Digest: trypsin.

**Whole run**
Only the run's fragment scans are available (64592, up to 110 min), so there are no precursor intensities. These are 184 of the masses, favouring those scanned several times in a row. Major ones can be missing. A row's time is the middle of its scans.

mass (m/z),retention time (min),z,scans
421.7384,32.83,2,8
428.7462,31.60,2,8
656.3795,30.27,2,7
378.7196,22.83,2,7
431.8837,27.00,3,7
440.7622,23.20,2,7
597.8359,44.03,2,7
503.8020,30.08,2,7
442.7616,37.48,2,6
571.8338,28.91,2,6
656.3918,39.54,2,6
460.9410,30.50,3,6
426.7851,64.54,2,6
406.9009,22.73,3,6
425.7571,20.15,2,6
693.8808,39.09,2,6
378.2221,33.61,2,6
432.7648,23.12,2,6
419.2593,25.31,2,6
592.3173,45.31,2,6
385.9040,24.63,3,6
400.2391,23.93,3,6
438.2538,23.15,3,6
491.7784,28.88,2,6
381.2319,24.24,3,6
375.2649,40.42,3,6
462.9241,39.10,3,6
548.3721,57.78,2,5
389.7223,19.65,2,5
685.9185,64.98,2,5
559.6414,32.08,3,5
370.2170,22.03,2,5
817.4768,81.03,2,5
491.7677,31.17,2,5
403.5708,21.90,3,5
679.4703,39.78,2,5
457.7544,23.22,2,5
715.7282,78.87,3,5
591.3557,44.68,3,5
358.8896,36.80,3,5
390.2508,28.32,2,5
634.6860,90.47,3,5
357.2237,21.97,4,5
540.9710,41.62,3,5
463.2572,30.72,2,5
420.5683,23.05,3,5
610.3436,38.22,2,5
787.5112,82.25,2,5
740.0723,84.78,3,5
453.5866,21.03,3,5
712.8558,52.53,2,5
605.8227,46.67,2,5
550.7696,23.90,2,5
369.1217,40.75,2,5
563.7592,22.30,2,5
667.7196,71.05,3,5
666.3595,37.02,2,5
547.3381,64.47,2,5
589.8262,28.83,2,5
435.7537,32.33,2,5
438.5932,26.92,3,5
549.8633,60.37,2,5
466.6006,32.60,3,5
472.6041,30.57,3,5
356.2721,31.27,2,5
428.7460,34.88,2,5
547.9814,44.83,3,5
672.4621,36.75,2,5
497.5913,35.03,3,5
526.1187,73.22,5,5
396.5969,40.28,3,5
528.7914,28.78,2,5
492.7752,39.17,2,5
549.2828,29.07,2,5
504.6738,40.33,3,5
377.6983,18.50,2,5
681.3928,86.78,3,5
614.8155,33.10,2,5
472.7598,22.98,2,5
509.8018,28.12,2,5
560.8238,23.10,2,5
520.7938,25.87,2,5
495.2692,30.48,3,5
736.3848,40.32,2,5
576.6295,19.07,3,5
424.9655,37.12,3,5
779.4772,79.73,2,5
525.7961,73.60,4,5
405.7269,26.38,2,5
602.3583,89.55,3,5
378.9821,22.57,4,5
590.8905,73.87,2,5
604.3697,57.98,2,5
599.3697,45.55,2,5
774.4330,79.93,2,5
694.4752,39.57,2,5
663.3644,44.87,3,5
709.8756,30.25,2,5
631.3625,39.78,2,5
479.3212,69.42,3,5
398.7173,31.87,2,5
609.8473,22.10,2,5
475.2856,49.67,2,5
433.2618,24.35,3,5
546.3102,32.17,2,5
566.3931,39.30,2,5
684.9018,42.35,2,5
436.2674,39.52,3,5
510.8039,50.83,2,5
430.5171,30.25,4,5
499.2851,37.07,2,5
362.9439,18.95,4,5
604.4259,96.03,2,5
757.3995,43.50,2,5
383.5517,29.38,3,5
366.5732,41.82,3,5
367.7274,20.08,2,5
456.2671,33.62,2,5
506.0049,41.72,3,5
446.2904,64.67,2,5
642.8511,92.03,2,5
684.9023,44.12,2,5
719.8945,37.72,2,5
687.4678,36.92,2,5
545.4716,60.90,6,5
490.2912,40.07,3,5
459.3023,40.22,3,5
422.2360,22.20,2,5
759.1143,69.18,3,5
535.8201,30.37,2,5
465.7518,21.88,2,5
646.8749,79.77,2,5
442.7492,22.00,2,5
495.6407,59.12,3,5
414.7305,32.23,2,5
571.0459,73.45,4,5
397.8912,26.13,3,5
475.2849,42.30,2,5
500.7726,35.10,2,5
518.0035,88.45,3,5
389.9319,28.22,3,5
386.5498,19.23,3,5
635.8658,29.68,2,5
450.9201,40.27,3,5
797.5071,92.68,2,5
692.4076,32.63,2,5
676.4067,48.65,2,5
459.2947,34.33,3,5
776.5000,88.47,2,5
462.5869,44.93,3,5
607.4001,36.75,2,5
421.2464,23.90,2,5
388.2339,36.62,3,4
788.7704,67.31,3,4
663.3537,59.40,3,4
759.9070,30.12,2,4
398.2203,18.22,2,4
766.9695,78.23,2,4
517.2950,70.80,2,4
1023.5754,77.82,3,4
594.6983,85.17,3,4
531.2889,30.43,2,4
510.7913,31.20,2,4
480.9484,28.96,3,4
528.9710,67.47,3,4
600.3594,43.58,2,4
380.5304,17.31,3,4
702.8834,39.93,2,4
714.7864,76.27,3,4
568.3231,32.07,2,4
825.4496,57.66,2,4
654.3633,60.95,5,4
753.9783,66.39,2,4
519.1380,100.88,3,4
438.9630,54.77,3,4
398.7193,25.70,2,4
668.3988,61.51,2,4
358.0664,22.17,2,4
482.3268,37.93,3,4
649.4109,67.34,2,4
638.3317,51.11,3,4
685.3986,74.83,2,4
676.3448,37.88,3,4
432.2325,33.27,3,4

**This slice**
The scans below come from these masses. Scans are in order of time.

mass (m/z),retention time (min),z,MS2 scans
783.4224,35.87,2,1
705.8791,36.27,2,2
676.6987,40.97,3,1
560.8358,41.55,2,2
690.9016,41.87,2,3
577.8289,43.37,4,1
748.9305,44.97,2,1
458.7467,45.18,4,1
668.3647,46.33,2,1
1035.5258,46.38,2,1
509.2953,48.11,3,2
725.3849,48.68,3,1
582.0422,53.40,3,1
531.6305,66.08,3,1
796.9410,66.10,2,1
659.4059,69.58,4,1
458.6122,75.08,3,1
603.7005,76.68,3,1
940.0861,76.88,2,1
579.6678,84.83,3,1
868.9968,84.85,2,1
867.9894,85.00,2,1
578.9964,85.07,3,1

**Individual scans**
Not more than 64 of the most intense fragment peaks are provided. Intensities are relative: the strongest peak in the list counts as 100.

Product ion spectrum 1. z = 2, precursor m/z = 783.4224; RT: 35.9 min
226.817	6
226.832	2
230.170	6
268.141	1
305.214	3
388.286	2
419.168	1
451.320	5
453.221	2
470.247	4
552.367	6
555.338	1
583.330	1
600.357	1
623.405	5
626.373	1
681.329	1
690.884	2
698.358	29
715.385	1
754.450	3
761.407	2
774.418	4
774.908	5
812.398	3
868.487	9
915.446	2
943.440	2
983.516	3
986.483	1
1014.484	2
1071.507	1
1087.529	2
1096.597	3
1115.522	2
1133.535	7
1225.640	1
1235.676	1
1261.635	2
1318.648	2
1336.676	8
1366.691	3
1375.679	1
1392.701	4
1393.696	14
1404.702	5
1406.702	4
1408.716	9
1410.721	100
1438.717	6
Annotation:
451.320	y1+
552.367	y2+
623.405	y3+
754.450	y4+
868.487	y5+
983.516	y6+
1096.597	y7+
690.884	y9++
470.247	b4+
583.330	b5+
698.358	b6+
812.398	b7+
943.440	b8+
1014.484	b9+
1115.522	b10+
1235.676	y8-NH3+
453.221	b4-NH3+
681.329	b6-NH3+
555.338	a5+
915.446	a8+
986.483	a9+
1087.529	a10+
774.418	precursor-H2O++
774.908	precursor-NH3++
305.214	intact tag
Candidate sequences:
1) ANQRLDNMATK[TMTpro] | very high

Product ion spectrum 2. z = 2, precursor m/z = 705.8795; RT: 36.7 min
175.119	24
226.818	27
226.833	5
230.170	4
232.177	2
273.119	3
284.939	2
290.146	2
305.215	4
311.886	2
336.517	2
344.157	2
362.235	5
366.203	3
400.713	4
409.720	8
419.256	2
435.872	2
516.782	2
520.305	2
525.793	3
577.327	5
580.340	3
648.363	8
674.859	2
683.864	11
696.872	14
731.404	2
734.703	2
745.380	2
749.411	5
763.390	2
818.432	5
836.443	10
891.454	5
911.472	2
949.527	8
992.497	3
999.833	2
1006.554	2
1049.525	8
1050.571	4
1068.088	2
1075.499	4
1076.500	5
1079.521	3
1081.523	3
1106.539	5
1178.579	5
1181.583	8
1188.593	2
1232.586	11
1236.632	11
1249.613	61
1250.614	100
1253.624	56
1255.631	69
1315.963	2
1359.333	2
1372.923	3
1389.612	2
Annotation:
175.119	y1+
290.146	y2+
763.390	y7+
891.454	y9+
992.497	y10+
1049.525	y11+
362.235	b1+
419.256	b2+
520.305	b3+
577.327	b4+
648.363	b5+
749.411	b6+
836.443	b7+
949.527	b8+
1050.571	b9+
1236.632	b11+
273.119	y2-NH3+
344.157	y3-NH3+
745.380	y7-H2O+
731.404	b6-H2O+
818.432	b7-H2O+
696.872	precursor-H2O++
305.215	intact tag
Candidate sequences:
1) [TMTpro]-GGTGATSLTADR | moderate
2) [TMTpro]-GGTGATSITADR | very low
These differ only by I and L, which have the same mass.

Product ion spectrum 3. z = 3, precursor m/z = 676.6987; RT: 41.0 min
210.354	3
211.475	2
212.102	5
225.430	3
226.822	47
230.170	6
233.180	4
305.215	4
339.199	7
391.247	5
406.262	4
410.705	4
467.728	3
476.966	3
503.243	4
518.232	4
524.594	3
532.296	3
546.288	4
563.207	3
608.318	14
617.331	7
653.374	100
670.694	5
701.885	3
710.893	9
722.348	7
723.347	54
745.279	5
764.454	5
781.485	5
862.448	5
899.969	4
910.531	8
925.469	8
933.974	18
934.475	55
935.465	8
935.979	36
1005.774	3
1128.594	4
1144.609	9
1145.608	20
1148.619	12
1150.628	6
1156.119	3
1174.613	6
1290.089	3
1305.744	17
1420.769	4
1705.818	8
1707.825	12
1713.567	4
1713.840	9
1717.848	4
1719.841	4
Annotation:
781.485	y4+
391.247	y4++
910.531	y5+
1305.744	y9+
653.374	y9++
1420.769	y10+
710.893	y10++
546.288	y12+++
608.318	b3+
723.347	b4+
764.454	y4-NH3+
701.885	y10-H2O++
670.694	precursor-H2O+++
305.215	intact tag
Candidate sequences:
1) [TMTpro]-STDDPNALESSK[TMTpro]R | high

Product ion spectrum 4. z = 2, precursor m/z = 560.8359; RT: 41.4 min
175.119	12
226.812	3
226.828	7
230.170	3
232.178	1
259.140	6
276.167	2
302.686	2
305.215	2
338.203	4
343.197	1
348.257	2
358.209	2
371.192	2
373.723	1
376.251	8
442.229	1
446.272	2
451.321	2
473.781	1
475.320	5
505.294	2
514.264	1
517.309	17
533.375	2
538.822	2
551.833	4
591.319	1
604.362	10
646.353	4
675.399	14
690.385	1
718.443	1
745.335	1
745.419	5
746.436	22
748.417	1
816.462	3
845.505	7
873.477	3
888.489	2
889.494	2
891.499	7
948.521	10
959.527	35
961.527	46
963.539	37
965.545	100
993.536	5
Annotation:
175.119	y1+
276.167	y2+
446.272	y4+
517.309	y5+
646.353	y6+
745.419	y7+
376.251	b1+
475.320	b2+
604.362	b3+
675.399	b4+
746.436	b5+
845.505	b6+
259.140	y2-NH3+
358.209	y3-NH3+
348.257	a1+
718.443	a5+
551.833	precursor-H2O++
343.197	internal AAVT
371.192	internal VEAA
305.215	intact tag
Candidate sequences:
1) [TMTpro]-AVEAAVTR | very high

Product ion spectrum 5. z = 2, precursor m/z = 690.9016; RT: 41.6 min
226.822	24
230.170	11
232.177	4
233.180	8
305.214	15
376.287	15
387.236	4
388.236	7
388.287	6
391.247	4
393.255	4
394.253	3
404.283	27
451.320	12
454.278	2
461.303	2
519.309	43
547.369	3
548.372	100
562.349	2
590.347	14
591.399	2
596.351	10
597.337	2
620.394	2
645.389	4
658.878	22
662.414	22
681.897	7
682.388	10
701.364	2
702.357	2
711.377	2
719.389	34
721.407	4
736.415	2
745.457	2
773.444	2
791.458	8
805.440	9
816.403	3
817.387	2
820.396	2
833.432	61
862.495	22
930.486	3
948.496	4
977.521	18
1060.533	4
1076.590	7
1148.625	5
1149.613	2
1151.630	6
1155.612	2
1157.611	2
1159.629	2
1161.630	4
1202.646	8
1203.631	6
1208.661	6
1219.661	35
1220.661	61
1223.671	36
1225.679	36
Annotation:
451.320	y1+
548.372	y2+
662.414	y3+
791.458	y4+
862.495	y5+
977.521	y6+
404.283	b1+
519.309	b2+
590.347	b3+
719.389	b4+
833.432	b5+
930.486	b6+
645.389	y3-NH3+
773.444	y4-H2O+
816.403	b5-NH3+
376.287	a1+
562.349	a3+
805.440	a5+
681.897	precursor-H2O++
682.388	precursor-NH3++
305.214	intact tag
Candidate sequences:
1) [TMTpro]-VDAENPK[TMTpro] | very high

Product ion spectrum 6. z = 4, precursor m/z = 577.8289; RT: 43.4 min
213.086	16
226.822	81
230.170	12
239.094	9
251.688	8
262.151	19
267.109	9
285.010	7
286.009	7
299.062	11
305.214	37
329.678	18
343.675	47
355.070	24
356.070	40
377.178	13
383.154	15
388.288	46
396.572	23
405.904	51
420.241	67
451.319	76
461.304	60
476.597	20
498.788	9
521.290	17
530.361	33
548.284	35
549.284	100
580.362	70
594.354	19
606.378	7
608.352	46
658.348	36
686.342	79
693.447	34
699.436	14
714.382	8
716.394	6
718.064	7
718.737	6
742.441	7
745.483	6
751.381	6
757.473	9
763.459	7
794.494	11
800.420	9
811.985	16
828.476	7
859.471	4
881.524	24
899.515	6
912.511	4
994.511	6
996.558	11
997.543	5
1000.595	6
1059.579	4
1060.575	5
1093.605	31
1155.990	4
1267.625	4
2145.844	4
Annotation:
451.319	y1+
580.362	y2+
693.447	y3+
794.494	y4+
881.524	y5+
996.558	y6+
1093.605	y7+
763.459	y8++
811.985	y9++
420.241	b1+
549.284	b2+
686.342	b3+
343.675	b3++
608.352	b5++
405.904	b5+++
476.597	b7+++
521.290	a2+
658.348	a3+
213.086	internal PD
267.109	internal EH
530.361	internal PK[TMTpro]
742.441	internal PK[TMTpro]PD
305.214	intact tag
Candidate sequences:
1) [TMTpro]-DEHPK[TMTpro]PDSTLEK[TMTpro] | very high

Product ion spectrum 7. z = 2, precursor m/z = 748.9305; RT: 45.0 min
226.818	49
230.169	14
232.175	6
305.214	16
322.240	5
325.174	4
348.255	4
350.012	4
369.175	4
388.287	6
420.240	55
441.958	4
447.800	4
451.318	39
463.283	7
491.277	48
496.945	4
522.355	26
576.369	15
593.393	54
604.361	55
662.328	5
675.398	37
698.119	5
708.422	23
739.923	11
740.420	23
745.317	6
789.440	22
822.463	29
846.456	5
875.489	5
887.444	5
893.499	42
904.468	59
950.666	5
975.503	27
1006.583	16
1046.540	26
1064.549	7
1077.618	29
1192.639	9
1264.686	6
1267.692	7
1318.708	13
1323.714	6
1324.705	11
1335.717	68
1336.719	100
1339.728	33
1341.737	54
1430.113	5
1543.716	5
Annotation:
451.318	y1+
522.355	y2+
593.393	y3+
708.422	y4+
822.463	y5+
893.499	y6+
1006.583	y7+
1077.618	y8+
420.240	b1+
491.277	b2+
604.361	b3+
675.398	b4+
789.440	b5+
904.468	b6+
975.503	b7+
1046.540	b8+
875.489	y6-H2O+
887.444	b6-NH3+
463.283	a2+
576.369	a3+
739.923	precursor-H2O++
740.420	precursor-NH3++
305.214	intact tag
Candidate sequences:
1) [TMTpro]-DAIANDAAK[TMTpro] | very high

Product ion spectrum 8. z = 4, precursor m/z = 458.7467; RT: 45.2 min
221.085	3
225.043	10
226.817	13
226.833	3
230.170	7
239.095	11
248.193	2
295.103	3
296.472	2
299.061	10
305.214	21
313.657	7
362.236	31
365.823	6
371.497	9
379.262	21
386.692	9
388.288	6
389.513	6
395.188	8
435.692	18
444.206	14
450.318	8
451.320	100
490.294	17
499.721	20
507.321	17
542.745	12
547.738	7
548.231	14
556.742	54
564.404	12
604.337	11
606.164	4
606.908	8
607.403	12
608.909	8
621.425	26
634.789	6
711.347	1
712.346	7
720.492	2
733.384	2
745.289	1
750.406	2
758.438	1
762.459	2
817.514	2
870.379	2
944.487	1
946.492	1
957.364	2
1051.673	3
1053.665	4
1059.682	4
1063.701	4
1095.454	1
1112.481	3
Annotation: no assignments
Candidate sequences: no peptide assigned

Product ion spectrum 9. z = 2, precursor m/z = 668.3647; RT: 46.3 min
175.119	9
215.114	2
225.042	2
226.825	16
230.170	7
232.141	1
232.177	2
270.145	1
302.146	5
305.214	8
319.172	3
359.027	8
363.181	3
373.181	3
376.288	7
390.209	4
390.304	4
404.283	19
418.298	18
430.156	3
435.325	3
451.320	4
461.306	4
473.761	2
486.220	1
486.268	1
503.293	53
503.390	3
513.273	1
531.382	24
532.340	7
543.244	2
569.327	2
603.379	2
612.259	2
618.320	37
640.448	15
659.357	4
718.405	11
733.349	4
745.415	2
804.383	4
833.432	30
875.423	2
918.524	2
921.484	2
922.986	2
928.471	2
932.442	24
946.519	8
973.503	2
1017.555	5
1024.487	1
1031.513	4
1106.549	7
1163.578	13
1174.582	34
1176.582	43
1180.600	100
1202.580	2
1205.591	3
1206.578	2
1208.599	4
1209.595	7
Annotation:
175.119	y1+
232.141	y2+
319.172	y3+
390.209	y4+
503.293	y5+
618.320	y6+
733.349	y7+
804.383	y8+
875.423	y9+
932.442	y10+
404.283	b1+
461.306	b2+
532.340	b3+
603.379	b4+
718.405	b5+
833.432	b6+
946.519	b7+
1017.555	b8+
215.114	y2-NH3+
302.146	y3-NH3+
373.181	y4-NH3+
486.268	y5-NH3+
376.288	a1+
918.524	a7+
659.357	precursor-H2O++
305.214	intact tag
Candidate sequences:
1) [TMTpro]-VGAADDLASGR | very high

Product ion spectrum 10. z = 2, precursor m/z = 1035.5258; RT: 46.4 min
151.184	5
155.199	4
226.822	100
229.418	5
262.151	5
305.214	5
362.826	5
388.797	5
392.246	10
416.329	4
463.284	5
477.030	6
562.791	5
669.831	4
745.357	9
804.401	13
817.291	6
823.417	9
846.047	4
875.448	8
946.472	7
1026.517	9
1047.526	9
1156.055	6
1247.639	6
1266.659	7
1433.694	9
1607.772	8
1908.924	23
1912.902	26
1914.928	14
Annotation:
262.151	y2+
804.401	y8+
875.448	y9+
946.472	y10+
1047.526	y11+
1247.639	y13+
1433.694	y15+
1607.772	y17+
392.246	b1+
463.284	b2+
823.417	b6+
1266.659	b11+
1026.517	precursor-H2O++
305.214	intact tag
Candidate sequences:
1) [TMTpro]-SASSGETVTAAPASGMVSR | very high

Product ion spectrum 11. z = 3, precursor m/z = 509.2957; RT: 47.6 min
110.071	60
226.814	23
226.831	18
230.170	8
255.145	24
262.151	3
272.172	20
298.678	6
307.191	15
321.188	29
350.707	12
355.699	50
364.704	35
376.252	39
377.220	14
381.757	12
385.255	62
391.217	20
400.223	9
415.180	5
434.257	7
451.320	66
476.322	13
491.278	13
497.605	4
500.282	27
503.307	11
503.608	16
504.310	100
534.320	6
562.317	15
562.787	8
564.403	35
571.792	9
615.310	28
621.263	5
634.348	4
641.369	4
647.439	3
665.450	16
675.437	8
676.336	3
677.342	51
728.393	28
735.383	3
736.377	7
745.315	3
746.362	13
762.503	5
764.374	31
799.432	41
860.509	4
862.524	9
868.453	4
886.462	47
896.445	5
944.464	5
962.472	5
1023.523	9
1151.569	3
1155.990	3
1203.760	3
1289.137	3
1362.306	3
Annotation:
451.320	y1+
564.403	y2+
665.450	y3+
762.503	y4+
381.757	y4++
434.257	b1+
491.278	b2+
562.317	b3+
677.342	b4+
764.374	b5+
962.472	b7+
647.439	y3-H2O+
746.362	b5-H2O+
944.464	b7-H2O+
534.320	a3+
736.377	a5+
Candidate sequences:
1) [TMTpro]-EGADSPTLK[TMTpro] | very high
Probable co-eluting peptide: [TMTpro]-AQHSALDDIPR [z=3] - y2+ 272.172, y3+ 385.255, y4+ 500.282, b2+ 504.310, y5+ 615.310, b3+ 641.369, y6+ 728.393, y7+ 799.432, y8+ 886.462, y9+ 1023.523

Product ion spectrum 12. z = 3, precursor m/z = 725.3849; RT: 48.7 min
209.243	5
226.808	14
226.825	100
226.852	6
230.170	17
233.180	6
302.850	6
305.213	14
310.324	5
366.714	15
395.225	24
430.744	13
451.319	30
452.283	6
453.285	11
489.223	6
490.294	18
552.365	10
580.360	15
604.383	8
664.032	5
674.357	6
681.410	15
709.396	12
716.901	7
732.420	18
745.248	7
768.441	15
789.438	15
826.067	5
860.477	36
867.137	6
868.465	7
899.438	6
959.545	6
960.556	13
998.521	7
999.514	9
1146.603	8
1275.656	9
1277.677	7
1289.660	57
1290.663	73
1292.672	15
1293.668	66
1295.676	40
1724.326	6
Annotation:
451.319	y1+
580.360	y2+
681.410	y3+
768.441	y4+
490.294	b2+
732.420	b4+
789.438	b5+
860.477	b6+
959.545	b7+
305.213	intact tag
Candidate sequences:
1) [TMTpro]-GQIEGAVSSSDASTEK[TMTpro] | very high

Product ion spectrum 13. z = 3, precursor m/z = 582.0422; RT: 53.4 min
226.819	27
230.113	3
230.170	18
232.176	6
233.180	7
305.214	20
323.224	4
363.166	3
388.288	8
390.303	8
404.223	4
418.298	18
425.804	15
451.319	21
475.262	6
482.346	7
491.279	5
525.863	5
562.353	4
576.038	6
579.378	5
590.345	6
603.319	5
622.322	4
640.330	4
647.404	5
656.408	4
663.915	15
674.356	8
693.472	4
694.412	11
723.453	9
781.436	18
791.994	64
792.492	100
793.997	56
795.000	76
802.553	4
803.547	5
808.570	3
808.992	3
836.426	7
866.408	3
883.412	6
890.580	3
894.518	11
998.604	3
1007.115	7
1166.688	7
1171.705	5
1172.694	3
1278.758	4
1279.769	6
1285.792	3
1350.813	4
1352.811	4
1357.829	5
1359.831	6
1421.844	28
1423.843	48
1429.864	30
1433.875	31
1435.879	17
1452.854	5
Annotation:
451.319	y1+
781.436	y5+
894.518	y6+
663.915	y7++
418.298	b1+
425.804	b2++
482.346	b3++
525.863	b4++
647.404	b7++
562.353	y2-H2O+
390.303	a1+
576.038	precursor-H2O+++
305.214	intact tag
Candidate sequences:
1) [TMTpro]-IK[TMTpro]LSGGEK[TMTpro] | very high
Probable co-eluting peptide: [TMTpro]-DGYADGWAQAGTAR [z=3] - y4+ 404.223, y5+ 475.262, y6+ 603.319, b3+ 640.330, y7+ 674.356, b6+ 883.412

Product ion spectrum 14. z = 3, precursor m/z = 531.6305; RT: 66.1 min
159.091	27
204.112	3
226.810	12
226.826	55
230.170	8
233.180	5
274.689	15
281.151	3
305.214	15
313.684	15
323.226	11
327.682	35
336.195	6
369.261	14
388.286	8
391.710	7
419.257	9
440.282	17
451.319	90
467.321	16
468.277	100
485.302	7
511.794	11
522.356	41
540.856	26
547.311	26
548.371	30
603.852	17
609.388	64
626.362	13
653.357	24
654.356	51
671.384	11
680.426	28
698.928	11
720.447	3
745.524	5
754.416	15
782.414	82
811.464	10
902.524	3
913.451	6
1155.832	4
Annotation:
451.319	y1+
522.356	y2+
609.388	y3+
680.426	y4+
811.464	y5+
468.277	b1+
654.356	b2+
782.414	b3+
913.451	b4+
440.282	a1+
626.362	a2+
754.416	a3+
159.091	W immonium
305.214	intact tag
Candidate sequences:
1) [TMTpro]-YWQMASAK[TMTpro] | very high

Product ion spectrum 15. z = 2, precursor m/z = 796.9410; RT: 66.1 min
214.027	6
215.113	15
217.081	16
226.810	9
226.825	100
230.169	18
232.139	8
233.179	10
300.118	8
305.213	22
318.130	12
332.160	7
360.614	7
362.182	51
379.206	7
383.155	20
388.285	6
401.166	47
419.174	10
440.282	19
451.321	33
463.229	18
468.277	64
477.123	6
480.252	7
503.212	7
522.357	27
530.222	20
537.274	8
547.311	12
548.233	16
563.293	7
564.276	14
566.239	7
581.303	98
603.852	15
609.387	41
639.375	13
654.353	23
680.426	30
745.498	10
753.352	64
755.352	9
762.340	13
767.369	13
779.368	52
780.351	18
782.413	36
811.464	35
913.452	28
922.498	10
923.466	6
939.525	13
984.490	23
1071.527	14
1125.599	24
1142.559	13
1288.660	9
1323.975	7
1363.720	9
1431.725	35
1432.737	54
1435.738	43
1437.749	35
The same neutral mass as scan 14, in a different charge state and at about the same time. Recurring here: scan 14's b2+, b3+, b4+, y1+, y2+, y3+, y4+ and y5+.
Annotation:
451.321	y1+
522.357	y2+
609.387	y3+
680.426	y4+
811.464	y5+
939.525	y6+
1125.599	y7+
468.277	b1+
654.353	b2+
782.413	b3+
913.452	b4+
984.490	b5+
1071.527	b6+
1142.559	b7+
922.498	y6-NH3+
440.282	a1+
305.213	intact tag
Candidate sequences:
1) [TMTpro]-YWQMASAK[TMTpro] | very high

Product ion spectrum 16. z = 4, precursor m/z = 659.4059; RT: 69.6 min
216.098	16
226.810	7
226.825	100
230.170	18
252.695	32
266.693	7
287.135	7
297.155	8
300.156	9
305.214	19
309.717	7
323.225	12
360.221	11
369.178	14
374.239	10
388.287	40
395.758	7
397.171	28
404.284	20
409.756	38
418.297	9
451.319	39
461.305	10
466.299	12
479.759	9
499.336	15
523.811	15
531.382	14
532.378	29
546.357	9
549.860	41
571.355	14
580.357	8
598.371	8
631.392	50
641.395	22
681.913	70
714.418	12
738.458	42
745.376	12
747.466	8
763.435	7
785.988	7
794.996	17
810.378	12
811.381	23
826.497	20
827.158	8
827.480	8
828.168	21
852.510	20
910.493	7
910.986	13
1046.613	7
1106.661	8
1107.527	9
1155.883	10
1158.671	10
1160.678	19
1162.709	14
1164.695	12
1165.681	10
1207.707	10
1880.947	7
Annotation:
451.319	y1+
499.336	y3++
549.860	y4++
631.392	y5++
681.913	y6++
738.458	y7++
794.996	y8++
852.510	y9++
532.378	b2+
266.693	b2++
747.466	b4+
374.239	b4++
409.756	b5++
466.299	b6++
1046.613	b7+
523.811	b7++
580.357	b8++
785.988	y8-H2O++
571.355	b8-H2O++
287.135	internal SQA
300.156	internal ALD
305.214	intact tag
Candidate sequences:
1) K[TMTpro]VSQALDILTYTNK[TMTpro]K[TMTpro] | very high

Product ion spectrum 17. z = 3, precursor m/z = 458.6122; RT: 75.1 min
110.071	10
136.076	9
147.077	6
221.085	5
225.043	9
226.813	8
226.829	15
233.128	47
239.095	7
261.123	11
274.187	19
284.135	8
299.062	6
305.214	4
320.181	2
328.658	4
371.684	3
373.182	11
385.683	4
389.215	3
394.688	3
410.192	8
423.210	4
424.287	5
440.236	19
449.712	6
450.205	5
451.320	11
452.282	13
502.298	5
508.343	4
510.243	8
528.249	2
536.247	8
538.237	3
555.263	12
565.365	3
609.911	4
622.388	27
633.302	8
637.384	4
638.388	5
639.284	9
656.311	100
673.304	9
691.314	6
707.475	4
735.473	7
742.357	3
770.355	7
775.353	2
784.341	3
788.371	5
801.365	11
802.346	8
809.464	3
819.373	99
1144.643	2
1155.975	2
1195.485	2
Annotation:
274.187	y2+
389.215	y3+
502.298	y4+
320.181	y5++
809.464	y7+
452.282	b1+
565.365	b2+
622.388	b3+
735.473	b4+
424.287	a1+
707.475	a4+
110.071	H immonium
305.214	intact tag
Candidate sequences:
1) [TMTpro]-FIGLHLDVR | very high

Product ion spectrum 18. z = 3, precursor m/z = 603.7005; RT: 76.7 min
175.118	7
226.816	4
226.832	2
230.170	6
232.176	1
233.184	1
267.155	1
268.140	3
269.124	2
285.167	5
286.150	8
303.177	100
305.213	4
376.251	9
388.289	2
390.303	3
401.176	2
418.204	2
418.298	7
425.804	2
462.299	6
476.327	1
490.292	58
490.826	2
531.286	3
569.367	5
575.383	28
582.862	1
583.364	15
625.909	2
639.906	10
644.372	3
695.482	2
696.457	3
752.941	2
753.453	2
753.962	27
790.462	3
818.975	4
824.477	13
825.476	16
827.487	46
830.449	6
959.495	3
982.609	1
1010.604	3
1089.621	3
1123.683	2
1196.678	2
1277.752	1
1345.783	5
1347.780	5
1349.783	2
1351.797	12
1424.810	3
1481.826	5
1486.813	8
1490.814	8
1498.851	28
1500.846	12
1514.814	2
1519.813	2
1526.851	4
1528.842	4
Annotation:
175.118	y1+
303.177	y2+
418.204	y3+
531.286	y4+
644.372	y5+
830.449	y6+
959.495	y7+
418.298	b1+
425.804	b2++
583.364	b4++
639.906	b5++
753.962	b7++
285.167	y2-H2O+
286.150	y2-NH3+
401.176	y3-NH3+
390.303	a1+
305.213	intact tag
Candidate sequences:
1) [TMTpro]-IK[TMTpro]EWILDQR | very high

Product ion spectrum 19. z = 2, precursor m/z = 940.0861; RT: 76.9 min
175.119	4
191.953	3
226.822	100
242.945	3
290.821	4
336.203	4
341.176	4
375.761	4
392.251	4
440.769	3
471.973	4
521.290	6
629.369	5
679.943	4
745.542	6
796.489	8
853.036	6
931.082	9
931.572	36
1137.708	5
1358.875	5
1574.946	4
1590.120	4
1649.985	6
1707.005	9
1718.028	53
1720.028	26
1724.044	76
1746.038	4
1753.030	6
Annotation:
175.119	y1+
629.369	y5+
1358.875	y9+
679.943	y9++
392.251	b1+
521.290	b2+
1137.708	b5+
796.489	b9++
853.036	b10++
1574.946	b9-NH3+
931.082	precursor-H2O++
931.572	precursor-NH3++
Candidate sequences:
1) [TMTpro]-SEALK[TMTpro]ILNNIR | very high

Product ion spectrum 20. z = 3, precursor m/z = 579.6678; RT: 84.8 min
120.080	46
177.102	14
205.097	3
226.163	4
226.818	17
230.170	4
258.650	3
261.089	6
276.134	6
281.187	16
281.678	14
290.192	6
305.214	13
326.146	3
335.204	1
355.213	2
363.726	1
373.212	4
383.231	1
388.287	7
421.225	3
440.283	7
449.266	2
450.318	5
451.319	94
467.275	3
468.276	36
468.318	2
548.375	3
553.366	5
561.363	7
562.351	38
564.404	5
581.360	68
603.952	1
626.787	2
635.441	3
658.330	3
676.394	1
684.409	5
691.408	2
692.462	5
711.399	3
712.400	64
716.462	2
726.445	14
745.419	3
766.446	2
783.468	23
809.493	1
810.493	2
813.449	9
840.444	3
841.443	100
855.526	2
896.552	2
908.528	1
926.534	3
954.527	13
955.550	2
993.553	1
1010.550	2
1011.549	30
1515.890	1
Annotation:
451.319	y1+
226.163	y1++
290.192	y2++
726.445	y3+
363.726	y3++
783.468	y4+
896.552	y5+
468.276	b1+
581.360	b2+
712.400	b3+
841.443	b4+
954.527	b5+
1011.549	b6+
561.363	y2-H2O+
562.351	y2-NH3+
281.678	y2-NH3++
355.213	y3-NH3++
766.446	y4-NH3+
440.283	a1+
553.366	a2+
684.409	a3+
813.449	a4+
926.534	a5+
177.102	internal GF-CO
205.097	internal GF
261.089	internal ME
276.134	internal FQ
120.080	F immonium
305.214	intact tag
Candidate sequences:
1) [TMTpro]-YLMELGFQK[TMTpro] | very high

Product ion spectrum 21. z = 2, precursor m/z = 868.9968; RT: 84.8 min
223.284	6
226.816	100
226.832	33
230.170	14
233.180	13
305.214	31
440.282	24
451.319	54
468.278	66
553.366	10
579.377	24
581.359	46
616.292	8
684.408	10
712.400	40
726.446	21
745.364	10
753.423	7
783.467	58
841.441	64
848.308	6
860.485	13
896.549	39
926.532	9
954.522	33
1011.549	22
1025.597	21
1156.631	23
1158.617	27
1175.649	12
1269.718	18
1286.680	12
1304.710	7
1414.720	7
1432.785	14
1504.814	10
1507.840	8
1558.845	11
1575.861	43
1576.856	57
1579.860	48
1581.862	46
Same neutral mass as scan 20, at another charge and at about the same time. Recurring here: that scan's b3+, b4+, b5+, b6+, y1+, y3+, y4+ and y5+.
Annotation:
451.319	y1+
579.377	y2+
726.446	y3+
783.467	y4+
896.549	y5+
1025.597	y6+
1156.631	y7+
1269.718	y8+
468.278	b1+
581.359	b2+
712.400	b3+
841.441	b4+
954.522	b5+
1011.549	b6+
1158.617	b7+
1286.680	b8+
440.282	a1+
553.366	a2+
684.408	a3+
926.532	a5+
860.485	precursor-NH3++
305.214	intact tag
Candidate sequences:
1) [TMTpro]-YLMELGFQK[TMTpro] | very high

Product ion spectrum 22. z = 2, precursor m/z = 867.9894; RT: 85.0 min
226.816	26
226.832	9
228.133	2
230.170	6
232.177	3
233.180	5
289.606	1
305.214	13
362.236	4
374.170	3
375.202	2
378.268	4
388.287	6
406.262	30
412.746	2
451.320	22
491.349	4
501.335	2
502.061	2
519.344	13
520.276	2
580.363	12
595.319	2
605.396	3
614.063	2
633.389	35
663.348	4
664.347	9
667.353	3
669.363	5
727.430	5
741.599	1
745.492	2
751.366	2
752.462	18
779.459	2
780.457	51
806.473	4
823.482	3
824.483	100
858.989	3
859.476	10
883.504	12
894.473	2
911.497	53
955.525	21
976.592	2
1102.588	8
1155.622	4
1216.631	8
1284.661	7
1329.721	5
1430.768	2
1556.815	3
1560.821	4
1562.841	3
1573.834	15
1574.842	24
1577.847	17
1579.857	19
Annotation:
451.320	y1+
580.363	y2+
727.430	y3+
824.483	y4+
412.746	y4++
955.525	y5+
1102.588	y6+
1216.631	y7+
1329.721	y8+
406.262	b1+
519.344	b2+
633.389	b3+
780.457	b4+
911.497	b5+
1155.622	b7+
1284.661	b8+
806.473	y4-H2O+
501.335	b2-H2O+
894.473	b5-NH3+
378.268	a1+
491.349	a2+
605.396	a3+
752.462	a4+
883.504	a5+
858.989	precursor-H2O++
859.476	precursor-NH3++
228.133	internal LN
374.170	internal PFE
375.202	internal LNF
305.214	intact tag
Candidate sequences:
1) [TMTpro]-TLNFMPFEK[TMTpro] | very high

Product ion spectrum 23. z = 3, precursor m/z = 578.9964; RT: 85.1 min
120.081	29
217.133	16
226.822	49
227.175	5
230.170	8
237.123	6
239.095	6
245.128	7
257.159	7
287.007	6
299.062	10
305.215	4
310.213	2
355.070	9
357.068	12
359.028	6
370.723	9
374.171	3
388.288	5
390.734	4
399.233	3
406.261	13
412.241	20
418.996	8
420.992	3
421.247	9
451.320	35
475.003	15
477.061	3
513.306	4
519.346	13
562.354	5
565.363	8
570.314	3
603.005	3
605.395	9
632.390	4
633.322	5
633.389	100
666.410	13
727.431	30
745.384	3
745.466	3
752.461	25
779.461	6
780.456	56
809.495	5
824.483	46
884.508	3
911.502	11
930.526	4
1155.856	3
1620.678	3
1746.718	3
Same neutral mass as scan 22, at another charge and at about the same time. Recurring here: that scan's b1+, b2+, b3+, b4+, b5+, y1+, y3+ and y4+.
Annotation:
451.320	y1+
727.431	y3+
824.483	y4+
406.261	b1+
519.346	b2+
633.389	b3+
780.456	b4+
911.502	b5+
562.354	y2-H2O+
605.395	a3+
752.461	a4+
217.133	internal PF-CO
245.128	internal PF
374.171	internal PFE
120.081	F immonium
305.215	intact tag
Candidate sequences:
1) [TMTpro]-TLNFMPFEK[TMTpro] | very high

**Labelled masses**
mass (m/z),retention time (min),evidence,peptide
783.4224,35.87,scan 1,ANQRLDNMATK[TMTpro]
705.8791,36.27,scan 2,[TMTpro]-GGTGATSLTADR (I or L uncertain)
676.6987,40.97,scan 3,[TMTpro]-STDDPNALESSK[TMTpro]R
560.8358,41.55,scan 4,[TMTpro]-AVEAAVTR
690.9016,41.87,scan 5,[TMTpro]-VDAENPK[TMTpro]
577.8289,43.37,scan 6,[TMTpro]-DEHPK[TMTpro]PDSTLEK[TMTpro]
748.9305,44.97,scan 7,[TMTpro]-DAIANDAAK[TMTpro]
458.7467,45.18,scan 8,not assigned
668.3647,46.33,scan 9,[TMTpro]-VGAADDLASGR
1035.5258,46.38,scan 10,[TMTpro]-SASSGETVTAAPASGMVSR
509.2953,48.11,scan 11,[TMTpro]-EGADSPTLK[TMTpro]
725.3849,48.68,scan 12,[TMTpro]-GQIEGAVSSSDASTEK[TMTpro]
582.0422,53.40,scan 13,[TMTpro]-IK[TMTpro]LSGGEK[TMTpro]
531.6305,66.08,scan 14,[TMTpro]-YWQMASAK[TMTpro]
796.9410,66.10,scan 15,[TMTpro]-YWQMASAK[TMTpro]
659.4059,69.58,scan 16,K[TMTpro]VSQALDILTYTNK[TMTpro]K[TMTpro]
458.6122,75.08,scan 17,[TMTpro]-FIGLHLDVR
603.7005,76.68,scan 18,[TMTpro]-IK[TMTpro]EWILDQR
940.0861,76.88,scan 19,[TMTpro]-SEALK[TMTpro]ILNNIR
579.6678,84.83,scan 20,[TMTpro]-YLMELGFQK[TMTpro]
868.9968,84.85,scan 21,[TMTpro]-YLMELGFQK[TMTpro]
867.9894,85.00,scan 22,[TMTpro]-TLNFMPFEK[TMTpro]
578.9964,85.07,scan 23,[TMTpro]-TLNFMPFEK[TMTpro]